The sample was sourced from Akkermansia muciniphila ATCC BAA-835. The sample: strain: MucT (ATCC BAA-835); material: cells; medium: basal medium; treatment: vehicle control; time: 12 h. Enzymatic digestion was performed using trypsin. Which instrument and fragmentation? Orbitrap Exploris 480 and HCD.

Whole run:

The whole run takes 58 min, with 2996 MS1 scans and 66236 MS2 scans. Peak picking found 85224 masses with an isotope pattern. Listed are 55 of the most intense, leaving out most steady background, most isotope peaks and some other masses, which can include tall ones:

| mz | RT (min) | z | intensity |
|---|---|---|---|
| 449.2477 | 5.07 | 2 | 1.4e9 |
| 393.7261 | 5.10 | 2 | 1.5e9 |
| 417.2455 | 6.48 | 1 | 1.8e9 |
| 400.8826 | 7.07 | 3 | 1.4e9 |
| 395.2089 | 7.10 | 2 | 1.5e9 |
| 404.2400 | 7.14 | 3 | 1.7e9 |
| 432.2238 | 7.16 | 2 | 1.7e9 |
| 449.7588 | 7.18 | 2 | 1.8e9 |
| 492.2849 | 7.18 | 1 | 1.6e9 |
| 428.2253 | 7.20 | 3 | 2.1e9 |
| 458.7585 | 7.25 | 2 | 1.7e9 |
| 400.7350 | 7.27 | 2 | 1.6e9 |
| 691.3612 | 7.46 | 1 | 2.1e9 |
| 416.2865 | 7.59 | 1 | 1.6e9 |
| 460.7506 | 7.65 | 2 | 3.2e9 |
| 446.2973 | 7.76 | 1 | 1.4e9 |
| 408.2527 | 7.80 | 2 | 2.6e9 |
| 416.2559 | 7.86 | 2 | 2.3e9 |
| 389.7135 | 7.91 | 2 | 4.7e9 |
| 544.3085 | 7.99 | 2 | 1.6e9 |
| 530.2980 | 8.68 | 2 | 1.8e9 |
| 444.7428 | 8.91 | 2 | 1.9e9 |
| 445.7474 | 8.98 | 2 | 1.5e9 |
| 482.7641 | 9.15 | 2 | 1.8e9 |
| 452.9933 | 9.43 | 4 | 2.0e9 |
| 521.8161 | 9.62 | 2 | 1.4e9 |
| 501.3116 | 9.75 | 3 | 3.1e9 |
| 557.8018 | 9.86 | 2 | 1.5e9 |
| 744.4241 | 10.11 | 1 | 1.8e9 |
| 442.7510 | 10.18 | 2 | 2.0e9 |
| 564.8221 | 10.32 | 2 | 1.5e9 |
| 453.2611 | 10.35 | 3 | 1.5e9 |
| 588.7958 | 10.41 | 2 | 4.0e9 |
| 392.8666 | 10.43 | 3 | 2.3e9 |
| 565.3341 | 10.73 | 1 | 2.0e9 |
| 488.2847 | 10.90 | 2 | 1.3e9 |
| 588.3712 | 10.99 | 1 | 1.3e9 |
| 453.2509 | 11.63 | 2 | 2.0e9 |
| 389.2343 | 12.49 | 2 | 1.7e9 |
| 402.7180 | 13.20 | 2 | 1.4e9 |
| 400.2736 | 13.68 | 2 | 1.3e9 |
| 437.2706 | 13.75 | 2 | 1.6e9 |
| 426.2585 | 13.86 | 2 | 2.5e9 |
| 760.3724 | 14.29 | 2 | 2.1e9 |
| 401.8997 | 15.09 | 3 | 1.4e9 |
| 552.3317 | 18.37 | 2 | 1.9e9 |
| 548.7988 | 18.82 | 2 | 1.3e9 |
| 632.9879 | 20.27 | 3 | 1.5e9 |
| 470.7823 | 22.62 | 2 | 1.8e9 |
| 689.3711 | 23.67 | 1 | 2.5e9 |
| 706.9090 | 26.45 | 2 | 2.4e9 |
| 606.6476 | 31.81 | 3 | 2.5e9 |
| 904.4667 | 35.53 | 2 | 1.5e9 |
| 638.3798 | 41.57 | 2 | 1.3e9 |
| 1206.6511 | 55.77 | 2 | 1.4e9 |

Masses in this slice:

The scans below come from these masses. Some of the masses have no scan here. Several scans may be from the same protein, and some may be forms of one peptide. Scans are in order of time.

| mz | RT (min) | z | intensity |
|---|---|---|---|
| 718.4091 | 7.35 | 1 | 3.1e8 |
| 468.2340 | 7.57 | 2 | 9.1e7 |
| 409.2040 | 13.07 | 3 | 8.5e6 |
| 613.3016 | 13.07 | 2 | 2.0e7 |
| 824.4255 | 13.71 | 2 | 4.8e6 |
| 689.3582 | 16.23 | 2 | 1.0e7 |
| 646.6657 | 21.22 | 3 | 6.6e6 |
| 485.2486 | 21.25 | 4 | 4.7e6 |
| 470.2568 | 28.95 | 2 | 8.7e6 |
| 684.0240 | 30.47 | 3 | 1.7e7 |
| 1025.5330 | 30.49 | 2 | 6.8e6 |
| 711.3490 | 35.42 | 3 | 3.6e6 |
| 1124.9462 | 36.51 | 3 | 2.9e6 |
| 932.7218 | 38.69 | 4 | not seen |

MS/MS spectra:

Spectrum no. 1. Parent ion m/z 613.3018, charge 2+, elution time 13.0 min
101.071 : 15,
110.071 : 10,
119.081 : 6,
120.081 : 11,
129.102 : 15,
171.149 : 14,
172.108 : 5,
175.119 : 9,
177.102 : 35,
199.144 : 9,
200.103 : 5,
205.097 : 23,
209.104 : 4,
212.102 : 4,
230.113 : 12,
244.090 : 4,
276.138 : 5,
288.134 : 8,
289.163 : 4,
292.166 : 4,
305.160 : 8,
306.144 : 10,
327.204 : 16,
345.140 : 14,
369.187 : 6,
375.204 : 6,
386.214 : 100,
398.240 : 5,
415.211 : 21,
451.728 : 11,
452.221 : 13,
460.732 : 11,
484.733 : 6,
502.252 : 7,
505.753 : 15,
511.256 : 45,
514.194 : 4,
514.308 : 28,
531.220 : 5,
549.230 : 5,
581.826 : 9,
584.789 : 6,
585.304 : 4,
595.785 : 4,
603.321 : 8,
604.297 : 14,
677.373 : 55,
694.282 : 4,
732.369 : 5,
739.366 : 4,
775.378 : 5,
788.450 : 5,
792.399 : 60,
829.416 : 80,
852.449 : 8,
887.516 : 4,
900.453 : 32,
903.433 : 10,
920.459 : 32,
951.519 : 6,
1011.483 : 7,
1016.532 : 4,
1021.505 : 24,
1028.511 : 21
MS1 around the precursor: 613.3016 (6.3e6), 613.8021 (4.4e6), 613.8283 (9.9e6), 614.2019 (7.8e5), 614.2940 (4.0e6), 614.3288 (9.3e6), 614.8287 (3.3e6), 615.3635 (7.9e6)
Peak assignments:
  175.119 y1
  289.163 y3
  386.214 y4
  514.308 y5
  677.373 y6
  792.399 y7
  920.459 y8
  460.732 y8++
  1021.505 y9
  511.256 y9++
  584.789 y10++
  205.097 b2
  306.144 b3
  549.230 b5
  369.187 y4-NH3
  775.378 y7-NH3
  903.433 y8-NH3
  451.728 y8-H2O++
  452.221 y8-NH3++
  502.252 y9-H2O++
  288.134 b3-H2O
  531.220 b5-H2O
  694.282 b6-H2O
  177.102 a2
  604.297 precursor-H2O++
  212.102 int. PGG
  230.113 int. TQ
  292.166 int. YK
  345.140 int. TQD
  101.071 Imm-Q
  120.081 Imm-F
Candidates, best first:
  GFTQDYKPGGR: 0.99
Likely also present: VVQAPENGGLSR [z=2] - b2 199.144, b3 327.204, b4 398.240, y6 603.321, y8 829.416, y9 900.453, y10 1028.511

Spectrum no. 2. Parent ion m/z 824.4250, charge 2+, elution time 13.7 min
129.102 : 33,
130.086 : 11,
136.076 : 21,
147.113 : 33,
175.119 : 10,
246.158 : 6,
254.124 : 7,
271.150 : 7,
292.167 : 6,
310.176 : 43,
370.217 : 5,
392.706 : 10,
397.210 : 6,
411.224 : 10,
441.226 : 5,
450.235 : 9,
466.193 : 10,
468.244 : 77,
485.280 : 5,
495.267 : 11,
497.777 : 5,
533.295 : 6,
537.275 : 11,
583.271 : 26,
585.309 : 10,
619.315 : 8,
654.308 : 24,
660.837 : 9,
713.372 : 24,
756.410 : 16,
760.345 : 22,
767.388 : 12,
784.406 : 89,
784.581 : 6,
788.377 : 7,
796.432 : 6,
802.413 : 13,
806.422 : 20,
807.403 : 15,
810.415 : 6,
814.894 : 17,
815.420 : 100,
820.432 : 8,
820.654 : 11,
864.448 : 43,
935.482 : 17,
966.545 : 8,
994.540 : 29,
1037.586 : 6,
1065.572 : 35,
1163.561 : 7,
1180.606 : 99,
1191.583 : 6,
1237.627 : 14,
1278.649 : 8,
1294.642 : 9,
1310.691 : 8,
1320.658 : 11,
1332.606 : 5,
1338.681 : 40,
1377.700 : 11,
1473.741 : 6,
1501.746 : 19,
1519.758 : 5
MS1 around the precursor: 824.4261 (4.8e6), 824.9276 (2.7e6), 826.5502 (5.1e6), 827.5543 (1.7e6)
Peak assignments:
  147.113 y1
  310.176 y2
  411.224 y3
  468.244 y4
  583.271 y5
  654.308 y6
  767.388 y7
  864.448 y8
  935.482 y9
  1191.583 y11
  1278.649 y12
  1377.700 y13
  271.150 b2
  370.217 b3
  585.309 b5
  713.372 b6
  784.406 b7
  392.706 b7++
  441.226 b8++
  994.540 b9
  497.777 b9++
  1065.572 b10
  533.295 b10++
  1180.606 b11
  1237.627 b12
  619.315 b12++
  1338.681 b13
  1501.746 b14
  129.102 y1-H2O
  130.086 y1-NH3
  292.167 y2-H2O
  450.235 y4-H2O
  254.124 b2-NH3
  1163.561 b11-NH3
  1320.658 b13-H2O
  660.837 b13-H2O++
  756.410 a7
  966.545 a9
  1037.586 a10
  1473.741 a14
  815.420 precursor-H2O++
  397.210 int. PLAD
  136.076 Imm-Y
Candidates, best first:
  NRVSQQAPLADGTYK: 0.99

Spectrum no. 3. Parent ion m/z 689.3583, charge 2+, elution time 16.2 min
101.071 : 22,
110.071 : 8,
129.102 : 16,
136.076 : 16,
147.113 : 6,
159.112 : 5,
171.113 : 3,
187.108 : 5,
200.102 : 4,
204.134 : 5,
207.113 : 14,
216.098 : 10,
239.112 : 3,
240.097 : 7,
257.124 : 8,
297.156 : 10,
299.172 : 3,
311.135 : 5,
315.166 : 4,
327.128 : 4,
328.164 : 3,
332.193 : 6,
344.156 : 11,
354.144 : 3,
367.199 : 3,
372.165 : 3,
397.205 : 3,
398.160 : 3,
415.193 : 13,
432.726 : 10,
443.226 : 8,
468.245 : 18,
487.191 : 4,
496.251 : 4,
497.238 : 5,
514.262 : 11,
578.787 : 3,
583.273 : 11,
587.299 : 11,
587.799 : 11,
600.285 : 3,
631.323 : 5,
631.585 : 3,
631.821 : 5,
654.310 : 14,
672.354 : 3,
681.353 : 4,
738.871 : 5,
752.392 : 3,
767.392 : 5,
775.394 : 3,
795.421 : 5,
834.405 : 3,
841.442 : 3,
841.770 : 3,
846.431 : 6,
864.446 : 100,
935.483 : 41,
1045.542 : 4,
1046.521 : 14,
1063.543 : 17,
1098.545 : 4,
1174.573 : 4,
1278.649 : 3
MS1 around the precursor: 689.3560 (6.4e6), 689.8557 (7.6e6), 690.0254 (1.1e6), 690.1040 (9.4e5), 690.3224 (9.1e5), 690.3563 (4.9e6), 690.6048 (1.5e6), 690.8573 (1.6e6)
Relative to scan 2, the neutral mass is about 270.13 Da lighter. The peaks in common include that scan's y1, y4, y5, y6, y7, y8 and y9. Shifted by that mass: that scan's b7 to 514.262 (b5 here).
Peak assignments:
  147.113 y1
  468.245 y4
  583.273 y5
  654.310 y6
  767.392 y7
  864.446 y8
  432.726 y8++
  935.483 y9
  1063.543 y10
  187.108 b2
  315.166 b3
  443.226 b4
  514.262 b5
  129.102 y1-H2O
  846.431 y8-H2O
  1046.521 y10-NH3
  1174.573 y11-NH3
  587.299 y11-H2O++
  297.156 b3-H2O
  496.251 b5-H2O
  497.238 b5-NH3
  159.112 a2
  200.102 int. QA
  216.098 int. SQ
  257.124 int. QQ
  328.164 int. QQA
  344.156 int. SQQ
  397.205 int. PLAD
  415.193 int. SQQA
  101.071 Imm-Q
  136.076 Imm-Y
  587.799 y11-H2O++ isotope
Candidates, best first:
  VSQQAPLADGTYK: 0.99

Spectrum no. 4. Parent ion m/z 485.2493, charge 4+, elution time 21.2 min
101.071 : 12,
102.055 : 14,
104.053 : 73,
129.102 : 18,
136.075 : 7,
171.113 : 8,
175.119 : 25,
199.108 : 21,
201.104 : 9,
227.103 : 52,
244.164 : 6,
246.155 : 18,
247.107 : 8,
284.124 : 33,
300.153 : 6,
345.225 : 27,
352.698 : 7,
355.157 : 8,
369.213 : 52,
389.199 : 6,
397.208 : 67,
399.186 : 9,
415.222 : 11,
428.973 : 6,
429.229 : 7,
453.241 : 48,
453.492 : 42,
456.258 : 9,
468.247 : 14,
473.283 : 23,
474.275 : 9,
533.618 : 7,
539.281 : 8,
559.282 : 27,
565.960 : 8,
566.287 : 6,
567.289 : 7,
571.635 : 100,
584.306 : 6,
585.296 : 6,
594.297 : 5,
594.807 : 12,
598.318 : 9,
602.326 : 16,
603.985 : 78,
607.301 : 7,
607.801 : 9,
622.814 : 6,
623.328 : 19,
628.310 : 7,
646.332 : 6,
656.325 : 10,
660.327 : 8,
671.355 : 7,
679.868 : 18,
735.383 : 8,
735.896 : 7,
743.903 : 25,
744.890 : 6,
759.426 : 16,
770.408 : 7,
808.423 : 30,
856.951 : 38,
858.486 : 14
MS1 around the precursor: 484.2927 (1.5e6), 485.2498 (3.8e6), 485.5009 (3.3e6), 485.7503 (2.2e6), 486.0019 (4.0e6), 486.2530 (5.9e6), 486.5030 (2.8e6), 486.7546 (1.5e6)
Peak assignments:
  175.119 y1
  246.155 y2
  345.225 y3
  473.283 y4
  602.326 y5
  456.258 y4-NH3
  585.296 y5-NH3
  559.282 b10-NH3++
  101.071 a1
  102.055 Imm-E
  104.053 Imm-M
  136.075 Imm-Y
Candidates, best first:
  QYGSEKLKEAAMEQVAR: 0.90

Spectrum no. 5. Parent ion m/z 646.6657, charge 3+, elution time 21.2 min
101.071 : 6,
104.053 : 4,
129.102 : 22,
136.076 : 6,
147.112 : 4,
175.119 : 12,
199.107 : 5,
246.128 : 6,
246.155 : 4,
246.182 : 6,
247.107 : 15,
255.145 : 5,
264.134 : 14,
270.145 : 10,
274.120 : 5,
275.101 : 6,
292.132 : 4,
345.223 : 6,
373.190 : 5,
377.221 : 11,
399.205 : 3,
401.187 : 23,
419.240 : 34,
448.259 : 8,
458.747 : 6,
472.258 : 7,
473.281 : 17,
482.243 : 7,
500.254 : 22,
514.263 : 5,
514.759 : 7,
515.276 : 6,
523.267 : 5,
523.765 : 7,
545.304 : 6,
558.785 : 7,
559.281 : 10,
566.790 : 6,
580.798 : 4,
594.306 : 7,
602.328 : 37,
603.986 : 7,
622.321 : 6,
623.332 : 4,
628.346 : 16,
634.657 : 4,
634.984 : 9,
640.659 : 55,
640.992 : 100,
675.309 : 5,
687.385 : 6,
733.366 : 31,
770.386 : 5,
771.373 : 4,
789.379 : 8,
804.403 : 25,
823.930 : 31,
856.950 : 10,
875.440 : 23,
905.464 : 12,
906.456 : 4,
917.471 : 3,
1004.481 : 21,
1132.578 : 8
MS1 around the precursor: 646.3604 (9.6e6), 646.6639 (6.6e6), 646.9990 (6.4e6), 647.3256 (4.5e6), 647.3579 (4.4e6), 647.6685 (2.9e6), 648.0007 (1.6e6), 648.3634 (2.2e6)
The same neutral mass as scan 4, at another charge and at about the same time. Recurring here: scan 4's y1, y2, y3, y4 and y5.
Peak assignments:
  175.119 y1
  246.155 y2
  345.223 y3
  473.281 y4
  602.328 y5
  733.366 y6
  804.403 y7
  875.440 y8
  1004.481 y9
  1132.578 y10
  566.790 y10++
  623.332 y11++
  687.385 y12++
  823.930 y15++
  905.464 y16++
  292.132 b2
  274.120 b2-H2O
  275.101 b2-NH3
  675.309 b6-H2O
  789.379 b7-NH3
  917.471 b8-NH3
  458.747 b8-H2O++
  523.267 b9-H2O++
  523.765 b9-NH3++
  558.785 b10-H2O++
  559.281 b10-NH3++
  594.306 b11-H2O++
  101.071 a1
  264.134 a2
  640.659 precursor-H2O+++
  640.992 precursor-NH3+++
  104.053 Imm-M
  136.076 Imm-Y
Candidates, best first:
  QYGSEKLKEAAMEQVAR: 0.99

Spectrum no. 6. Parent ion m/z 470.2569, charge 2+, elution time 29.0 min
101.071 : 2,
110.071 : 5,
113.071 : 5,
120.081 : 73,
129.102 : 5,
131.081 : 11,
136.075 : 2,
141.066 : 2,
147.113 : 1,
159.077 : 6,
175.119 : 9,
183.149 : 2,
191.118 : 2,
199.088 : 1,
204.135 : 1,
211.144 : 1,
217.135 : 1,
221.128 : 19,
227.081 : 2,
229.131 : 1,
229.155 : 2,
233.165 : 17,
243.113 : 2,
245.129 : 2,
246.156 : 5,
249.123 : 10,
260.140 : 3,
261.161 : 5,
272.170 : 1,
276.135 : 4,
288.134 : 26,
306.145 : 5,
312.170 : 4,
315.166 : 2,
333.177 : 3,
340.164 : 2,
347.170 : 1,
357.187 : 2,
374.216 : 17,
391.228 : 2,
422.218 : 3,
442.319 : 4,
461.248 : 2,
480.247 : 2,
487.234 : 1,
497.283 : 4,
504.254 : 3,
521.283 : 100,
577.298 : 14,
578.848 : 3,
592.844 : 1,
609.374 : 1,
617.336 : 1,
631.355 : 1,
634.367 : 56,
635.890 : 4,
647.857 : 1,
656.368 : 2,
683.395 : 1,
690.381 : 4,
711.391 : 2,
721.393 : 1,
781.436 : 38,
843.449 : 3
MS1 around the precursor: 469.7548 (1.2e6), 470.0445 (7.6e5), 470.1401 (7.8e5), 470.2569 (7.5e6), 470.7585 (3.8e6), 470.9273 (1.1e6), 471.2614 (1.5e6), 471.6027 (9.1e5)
Peak assignments:
  175.119 y1
  246.156 y2
  374.216 y3
  521.283 y4
  634.367 y5
  781.436 y6
  159.077 b2
  306.145 b3
  229.131 y2-NH3
  357.187 y3-NH3
  504.254 y4-NH3
  617.336 y5-NH3
  141.066 b2-H2O
  288.134 b3-H2O
  131.081 a2
  461.248 precursor-H2O++
  221.128 int. TF-CO
  233.165 int. FL-CO
  249.123 int. TF
  261.161 int. FL
  276.135 int. FQ
  347.170 int. FQA
  101.071 Imm-Q
  120.081 Imm-F
Candidates, best first:
  GTFLFQAR: 0.99

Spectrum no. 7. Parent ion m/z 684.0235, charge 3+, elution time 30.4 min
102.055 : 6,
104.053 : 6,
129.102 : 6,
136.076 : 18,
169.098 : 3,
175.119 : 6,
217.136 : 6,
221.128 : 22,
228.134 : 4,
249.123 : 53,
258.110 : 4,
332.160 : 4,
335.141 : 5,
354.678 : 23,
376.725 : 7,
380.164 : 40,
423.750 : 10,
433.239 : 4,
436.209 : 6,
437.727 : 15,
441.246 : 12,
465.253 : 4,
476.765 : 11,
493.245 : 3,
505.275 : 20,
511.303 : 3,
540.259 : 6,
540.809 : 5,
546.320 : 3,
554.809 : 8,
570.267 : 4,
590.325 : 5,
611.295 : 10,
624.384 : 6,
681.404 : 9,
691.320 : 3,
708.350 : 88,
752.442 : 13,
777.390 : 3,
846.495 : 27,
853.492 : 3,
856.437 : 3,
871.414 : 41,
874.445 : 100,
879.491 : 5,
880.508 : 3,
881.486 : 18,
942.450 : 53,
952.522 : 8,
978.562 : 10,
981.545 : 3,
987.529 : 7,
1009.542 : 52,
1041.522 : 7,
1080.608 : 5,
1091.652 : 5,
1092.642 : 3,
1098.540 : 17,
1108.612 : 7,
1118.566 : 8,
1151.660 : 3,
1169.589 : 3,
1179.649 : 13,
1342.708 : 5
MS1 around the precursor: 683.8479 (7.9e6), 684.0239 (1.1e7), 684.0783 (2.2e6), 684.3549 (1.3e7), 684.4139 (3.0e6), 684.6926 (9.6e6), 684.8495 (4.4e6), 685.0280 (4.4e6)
Peak assignments:
  175.119 y1
  540.259 y4
  611.295 y5
  708.350 y6
  354.678 y6++
  871.414 y7
  436.209 y7++
  942.450 y8
  1041.522 y9
  1098.540 y10
  511.303 b5
  624.384 b6
  681.404 b7
  752.442 b8
  376.725 b8++
  881.486 b9
  441.246 b9++
  952.522 b10
  476.765 b10++
  1009.542 b11
  505.275 b11++
  1108.612 b12
  554.809 b12++
  1179.649 b13
  590.325 b13++
  1342.708 b14
  691.320 y6-NH3
  853.492 a9
  981.545 a11
  1151.660 a13
  169.098 int. PA
  228.134 int. AGV
  258.110 int. GAE
  332.160 int. AYP
  102.055 Imm-E
  104.053 Imm-M
  136.076 Imm-Y
Candidates, best first:
  GRPSLLGAEAGVAYPAYMAR: 0.99

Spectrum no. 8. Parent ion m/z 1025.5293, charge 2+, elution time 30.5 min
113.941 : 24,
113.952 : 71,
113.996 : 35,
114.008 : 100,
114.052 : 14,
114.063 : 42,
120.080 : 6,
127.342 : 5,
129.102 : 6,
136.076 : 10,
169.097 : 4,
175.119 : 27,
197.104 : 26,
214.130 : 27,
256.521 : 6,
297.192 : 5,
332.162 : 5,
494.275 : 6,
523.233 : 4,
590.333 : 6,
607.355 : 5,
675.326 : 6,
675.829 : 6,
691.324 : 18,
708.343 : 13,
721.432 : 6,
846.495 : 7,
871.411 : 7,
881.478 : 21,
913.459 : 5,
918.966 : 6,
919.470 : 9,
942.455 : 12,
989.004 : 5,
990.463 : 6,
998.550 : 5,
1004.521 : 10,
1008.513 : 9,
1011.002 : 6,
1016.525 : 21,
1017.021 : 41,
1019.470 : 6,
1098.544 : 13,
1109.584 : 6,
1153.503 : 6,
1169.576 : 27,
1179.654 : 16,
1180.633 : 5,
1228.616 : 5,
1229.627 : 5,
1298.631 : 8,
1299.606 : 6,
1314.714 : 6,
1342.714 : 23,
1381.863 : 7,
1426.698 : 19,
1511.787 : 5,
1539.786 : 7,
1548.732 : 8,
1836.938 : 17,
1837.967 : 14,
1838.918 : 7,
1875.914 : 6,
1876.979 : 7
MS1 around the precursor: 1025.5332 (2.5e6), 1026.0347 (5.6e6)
Same neutral mass as scan 7, at another charge and at about the same time. Recurring here: that scan's b13, b13++, b14, y1, y6, y7, y8 and y10.
Peak assignments:
  175.119 y1
  708.343 y6
  871.411 y7
  942.455 y8
  1098.544 y10
  1169.576 y11
  1298.631 y12
  1426.698 y14
  1539.786 y15
  1836.938 y18
  918.966 y18++
  214.130 b2
  881.478 b9
  1179.654 b13
  590.333 b13++
  1342.714 b14
  1875.914 b19
  523.233 y4-NH3
  691.324 y6-NH3
  197.104 b2-NH3
  494.275 b5-NH3
  607.355 b6-NH3
  1314.714 a14
  1016.525 precursor-H2O++
  1017.021 precursor-NH3++
  169.097 int. PA
  332.162 int. AYP
  136.076 Imm-Y
  919.470 y18++ isotope
Candidates, best first:
  GRPSLLGAEAGVAYPAYMAR: 0.99

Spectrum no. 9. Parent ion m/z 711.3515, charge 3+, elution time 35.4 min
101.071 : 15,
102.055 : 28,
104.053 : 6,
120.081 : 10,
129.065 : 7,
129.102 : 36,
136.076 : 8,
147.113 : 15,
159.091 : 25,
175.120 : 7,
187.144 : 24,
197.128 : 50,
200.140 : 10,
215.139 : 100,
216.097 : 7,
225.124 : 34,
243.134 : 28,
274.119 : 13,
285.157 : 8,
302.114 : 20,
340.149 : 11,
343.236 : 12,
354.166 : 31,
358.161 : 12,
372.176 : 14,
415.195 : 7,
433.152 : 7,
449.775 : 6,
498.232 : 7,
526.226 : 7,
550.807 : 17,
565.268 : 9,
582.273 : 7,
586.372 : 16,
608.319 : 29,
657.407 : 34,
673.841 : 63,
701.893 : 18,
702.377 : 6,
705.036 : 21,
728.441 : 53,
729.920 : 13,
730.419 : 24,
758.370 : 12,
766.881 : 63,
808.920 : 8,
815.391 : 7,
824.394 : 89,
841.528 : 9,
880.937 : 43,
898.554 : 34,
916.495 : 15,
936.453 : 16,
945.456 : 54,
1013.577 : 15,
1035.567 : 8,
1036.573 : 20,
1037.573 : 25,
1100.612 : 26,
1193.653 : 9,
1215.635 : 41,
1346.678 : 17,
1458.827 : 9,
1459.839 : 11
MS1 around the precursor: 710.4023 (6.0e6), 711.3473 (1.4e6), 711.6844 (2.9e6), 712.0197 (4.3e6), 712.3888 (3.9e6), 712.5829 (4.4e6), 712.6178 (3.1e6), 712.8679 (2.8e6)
Peak assignments:
  147.113 y1
  343.236 y3
  586.372 y5
  657.407 y6
  728.441 y7
  841.528 y8
  898.554 y9
  449.775 y9++
  1013.577 y10
  1100.612 y11
  550.807 y11++
  1215.635 y12
  608.319 y12++
  1346.678 y13
  673.841 y13++
  766.881 y14++
  824.394 y15++
  880.937 y16++
  945.456 y17++
  243.134 b2
  372.176 b3
  129.102 y1-H2O
  758.370 y14-NH3++
  815.391 y15-H2O++
  936.453 y17-H2O++
  225.124 b2-H2O
  354.166 b3-H2O
  582.273 b5-H2O
  102.055 a1
  215.139 a2
  197.128 int. PV
  274.119 int. DW-CO
  302.114 int. DW
  340.149 int. ELD-H2O
  358.161 int. ELD
  415.195 int. LDW
  433.152 int. DWM
  104.053 Imm-M
  159.091 Imm-W
Candidates, best first:
  EIELDWMDSDGLAASRPVK: 0.99

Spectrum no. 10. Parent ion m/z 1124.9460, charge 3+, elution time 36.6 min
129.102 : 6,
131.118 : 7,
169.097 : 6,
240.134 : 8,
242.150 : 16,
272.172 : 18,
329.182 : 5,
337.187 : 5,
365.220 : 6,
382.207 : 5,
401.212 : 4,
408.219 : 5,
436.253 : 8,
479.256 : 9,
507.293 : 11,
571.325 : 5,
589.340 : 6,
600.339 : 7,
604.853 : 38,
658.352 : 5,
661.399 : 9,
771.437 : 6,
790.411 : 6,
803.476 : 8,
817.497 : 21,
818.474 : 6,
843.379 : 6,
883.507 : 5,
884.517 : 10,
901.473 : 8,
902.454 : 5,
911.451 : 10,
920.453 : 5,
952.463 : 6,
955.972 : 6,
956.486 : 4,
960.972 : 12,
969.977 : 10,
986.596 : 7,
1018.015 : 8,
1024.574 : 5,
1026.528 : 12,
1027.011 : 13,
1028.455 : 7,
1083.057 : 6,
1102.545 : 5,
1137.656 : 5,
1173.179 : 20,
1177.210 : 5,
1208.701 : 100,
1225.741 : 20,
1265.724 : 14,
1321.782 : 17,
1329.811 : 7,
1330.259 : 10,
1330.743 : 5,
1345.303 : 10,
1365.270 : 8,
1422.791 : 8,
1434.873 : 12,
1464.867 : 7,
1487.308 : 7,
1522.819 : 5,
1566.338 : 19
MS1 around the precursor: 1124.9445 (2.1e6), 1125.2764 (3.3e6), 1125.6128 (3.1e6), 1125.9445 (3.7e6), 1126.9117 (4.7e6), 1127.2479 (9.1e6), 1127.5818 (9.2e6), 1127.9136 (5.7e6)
Peak assignments:
  272.172 y2
  401.212 y3
  658.352 y5
  771.437 y6
  884.517 y7
  1208.701 y10
  604.853 y10++
  1321.782 y11
  661.399 y11++
  1434.873 y12
  1173.179 y21++
  1265.724 y23++
  1365.270 y25++
  1422.791 y26++
  1487.308 y27++
  1522.819 y28++
  1566.338 y29++
  242.150 b2
  329.182 b3
  843.379 b8
  1028.455 b10
  920.453 b18++
  969.977 b19++
  1026.528 b20++
  1083.057 b21++
  382.207 b4-H2O
  911.451 b18-H2O++
  960.972 b19-H2O++
  1018.015 b20-NH3++
Candidates, best first:
  LQSAEDAQGQPLRVDGSSVIIPNILLEKEPR: 0.99

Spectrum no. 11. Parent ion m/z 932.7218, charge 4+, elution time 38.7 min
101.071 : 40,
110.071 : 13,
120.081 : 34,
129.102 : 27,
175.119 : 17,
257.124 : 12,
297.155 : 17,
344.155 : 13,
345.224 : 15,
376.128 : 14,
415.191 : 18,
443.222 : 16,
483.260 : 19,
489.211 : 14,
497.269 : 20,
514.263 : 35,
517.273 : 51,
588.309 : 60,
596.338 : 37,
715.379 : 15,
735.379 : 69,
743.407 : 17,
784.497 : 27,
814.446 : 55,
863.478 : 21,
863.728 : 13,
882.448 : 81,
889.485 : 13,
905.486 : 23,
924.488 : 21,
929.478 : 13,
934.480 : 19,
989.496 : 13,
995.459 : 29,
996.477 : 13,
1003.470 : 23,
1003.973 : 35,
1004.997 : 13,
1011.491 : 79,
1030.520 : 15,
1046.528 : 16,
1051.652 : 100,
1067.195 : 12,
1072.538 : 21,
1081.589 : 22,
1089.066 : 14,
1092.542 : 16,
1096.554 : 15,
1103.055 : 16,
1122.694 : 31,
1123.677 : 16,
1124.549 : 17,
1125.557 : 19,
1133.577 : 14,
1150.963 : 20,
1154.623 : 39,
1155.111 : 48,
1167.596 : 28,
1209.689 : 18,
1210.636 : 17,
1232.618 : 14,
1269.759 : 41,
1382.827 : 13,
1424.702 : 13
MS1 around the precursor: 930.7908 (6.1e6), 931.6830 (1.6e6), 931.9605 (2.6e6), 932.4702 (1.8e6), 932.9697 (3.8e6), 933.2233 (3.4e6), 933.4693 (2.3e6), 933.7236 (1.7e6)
Peak assignments:
  175.119 y1
  345.224 y3
  517.273 y5
  588.309 y6
  735.379 y7
  882.448 y8
  1011.491 y9
  1003.470 y18++
  443.222 b4
  514.263 b5
  297.155 b3-H2O
  344.155 int. SQQ
  415.191 int. SQQA
  101.071 Imm-Q
  110.071 Imm-H
  120.081 Imm-F
  1003.973 y18++ isotope
Candidates, best first:
  VSQQAPLADGTYKIHIPPMQQADNLEFFAGDAVR: 0.90

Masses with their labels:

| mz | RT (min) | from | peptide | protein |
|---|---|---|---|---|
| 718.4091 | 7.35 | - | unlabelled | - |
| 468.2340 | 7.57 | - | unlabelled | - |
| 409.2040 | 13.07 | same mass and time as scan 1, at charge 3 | GFTQDYKPGGR | Uncharacterized protein (B2UNT0) |
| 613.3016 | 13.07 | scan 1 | GFTQDYKPGGR | Uncharacterized protein (B2UNT0) |
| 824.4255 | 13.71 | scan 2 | NRVSQQAPLADGTYK | Uncharacterized protein (B2UNT0) |
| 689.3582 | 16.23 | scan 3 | VSQQAPLADGTYK | Uncharacterized protein (B2UNT0) |
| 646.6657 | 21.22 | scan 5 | QYGSEKLKEAAMEQVAR | Uncharacterized protein (B2UNT0) |
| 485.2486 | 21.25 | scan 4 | QYGSEKLKEAAMEQVAR | Uncharacterized protein (B2UNT0) |
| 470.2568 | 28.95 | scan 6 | GTFLFQAR | Uncharacterized protein (B2UNT0) |
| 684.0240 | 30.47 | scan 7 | GRPSLLGAEAGVAYPAYMAR | Uncharacterized protein (B2UNT0) |
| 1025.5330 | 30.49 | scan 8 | GRPSLLGAEAGVAYPAYMAR | Uncharacterized protein (B2UNT0) |
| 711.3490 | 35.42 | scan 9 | EIELDWMDSDGLAASRPVK | Uncharacterized protein (B2UNT0) |
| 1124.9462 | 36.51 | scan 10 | LQSAEDAQGQPLRVDGSSVIIPNILLEKEPR | Uncharacterized protein (B2UNT0) |
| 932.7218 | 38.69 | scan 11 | VSQQAPLADGTYKIHIPPMQQADNLEFFAGDAVR | Uncharacterized protein (B2UNT0) |

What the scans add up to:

- Scans 1, 2, 3, 4, 5, 6, 7, 8, 9, 10 and 11: 9 peptides of Uncharacterized protein (Amuc_1985, B2UNT0). These scans cover residues 94-110, 211-246, 254-273, 303-352, 450-457 and 470-480 of its 848 residues.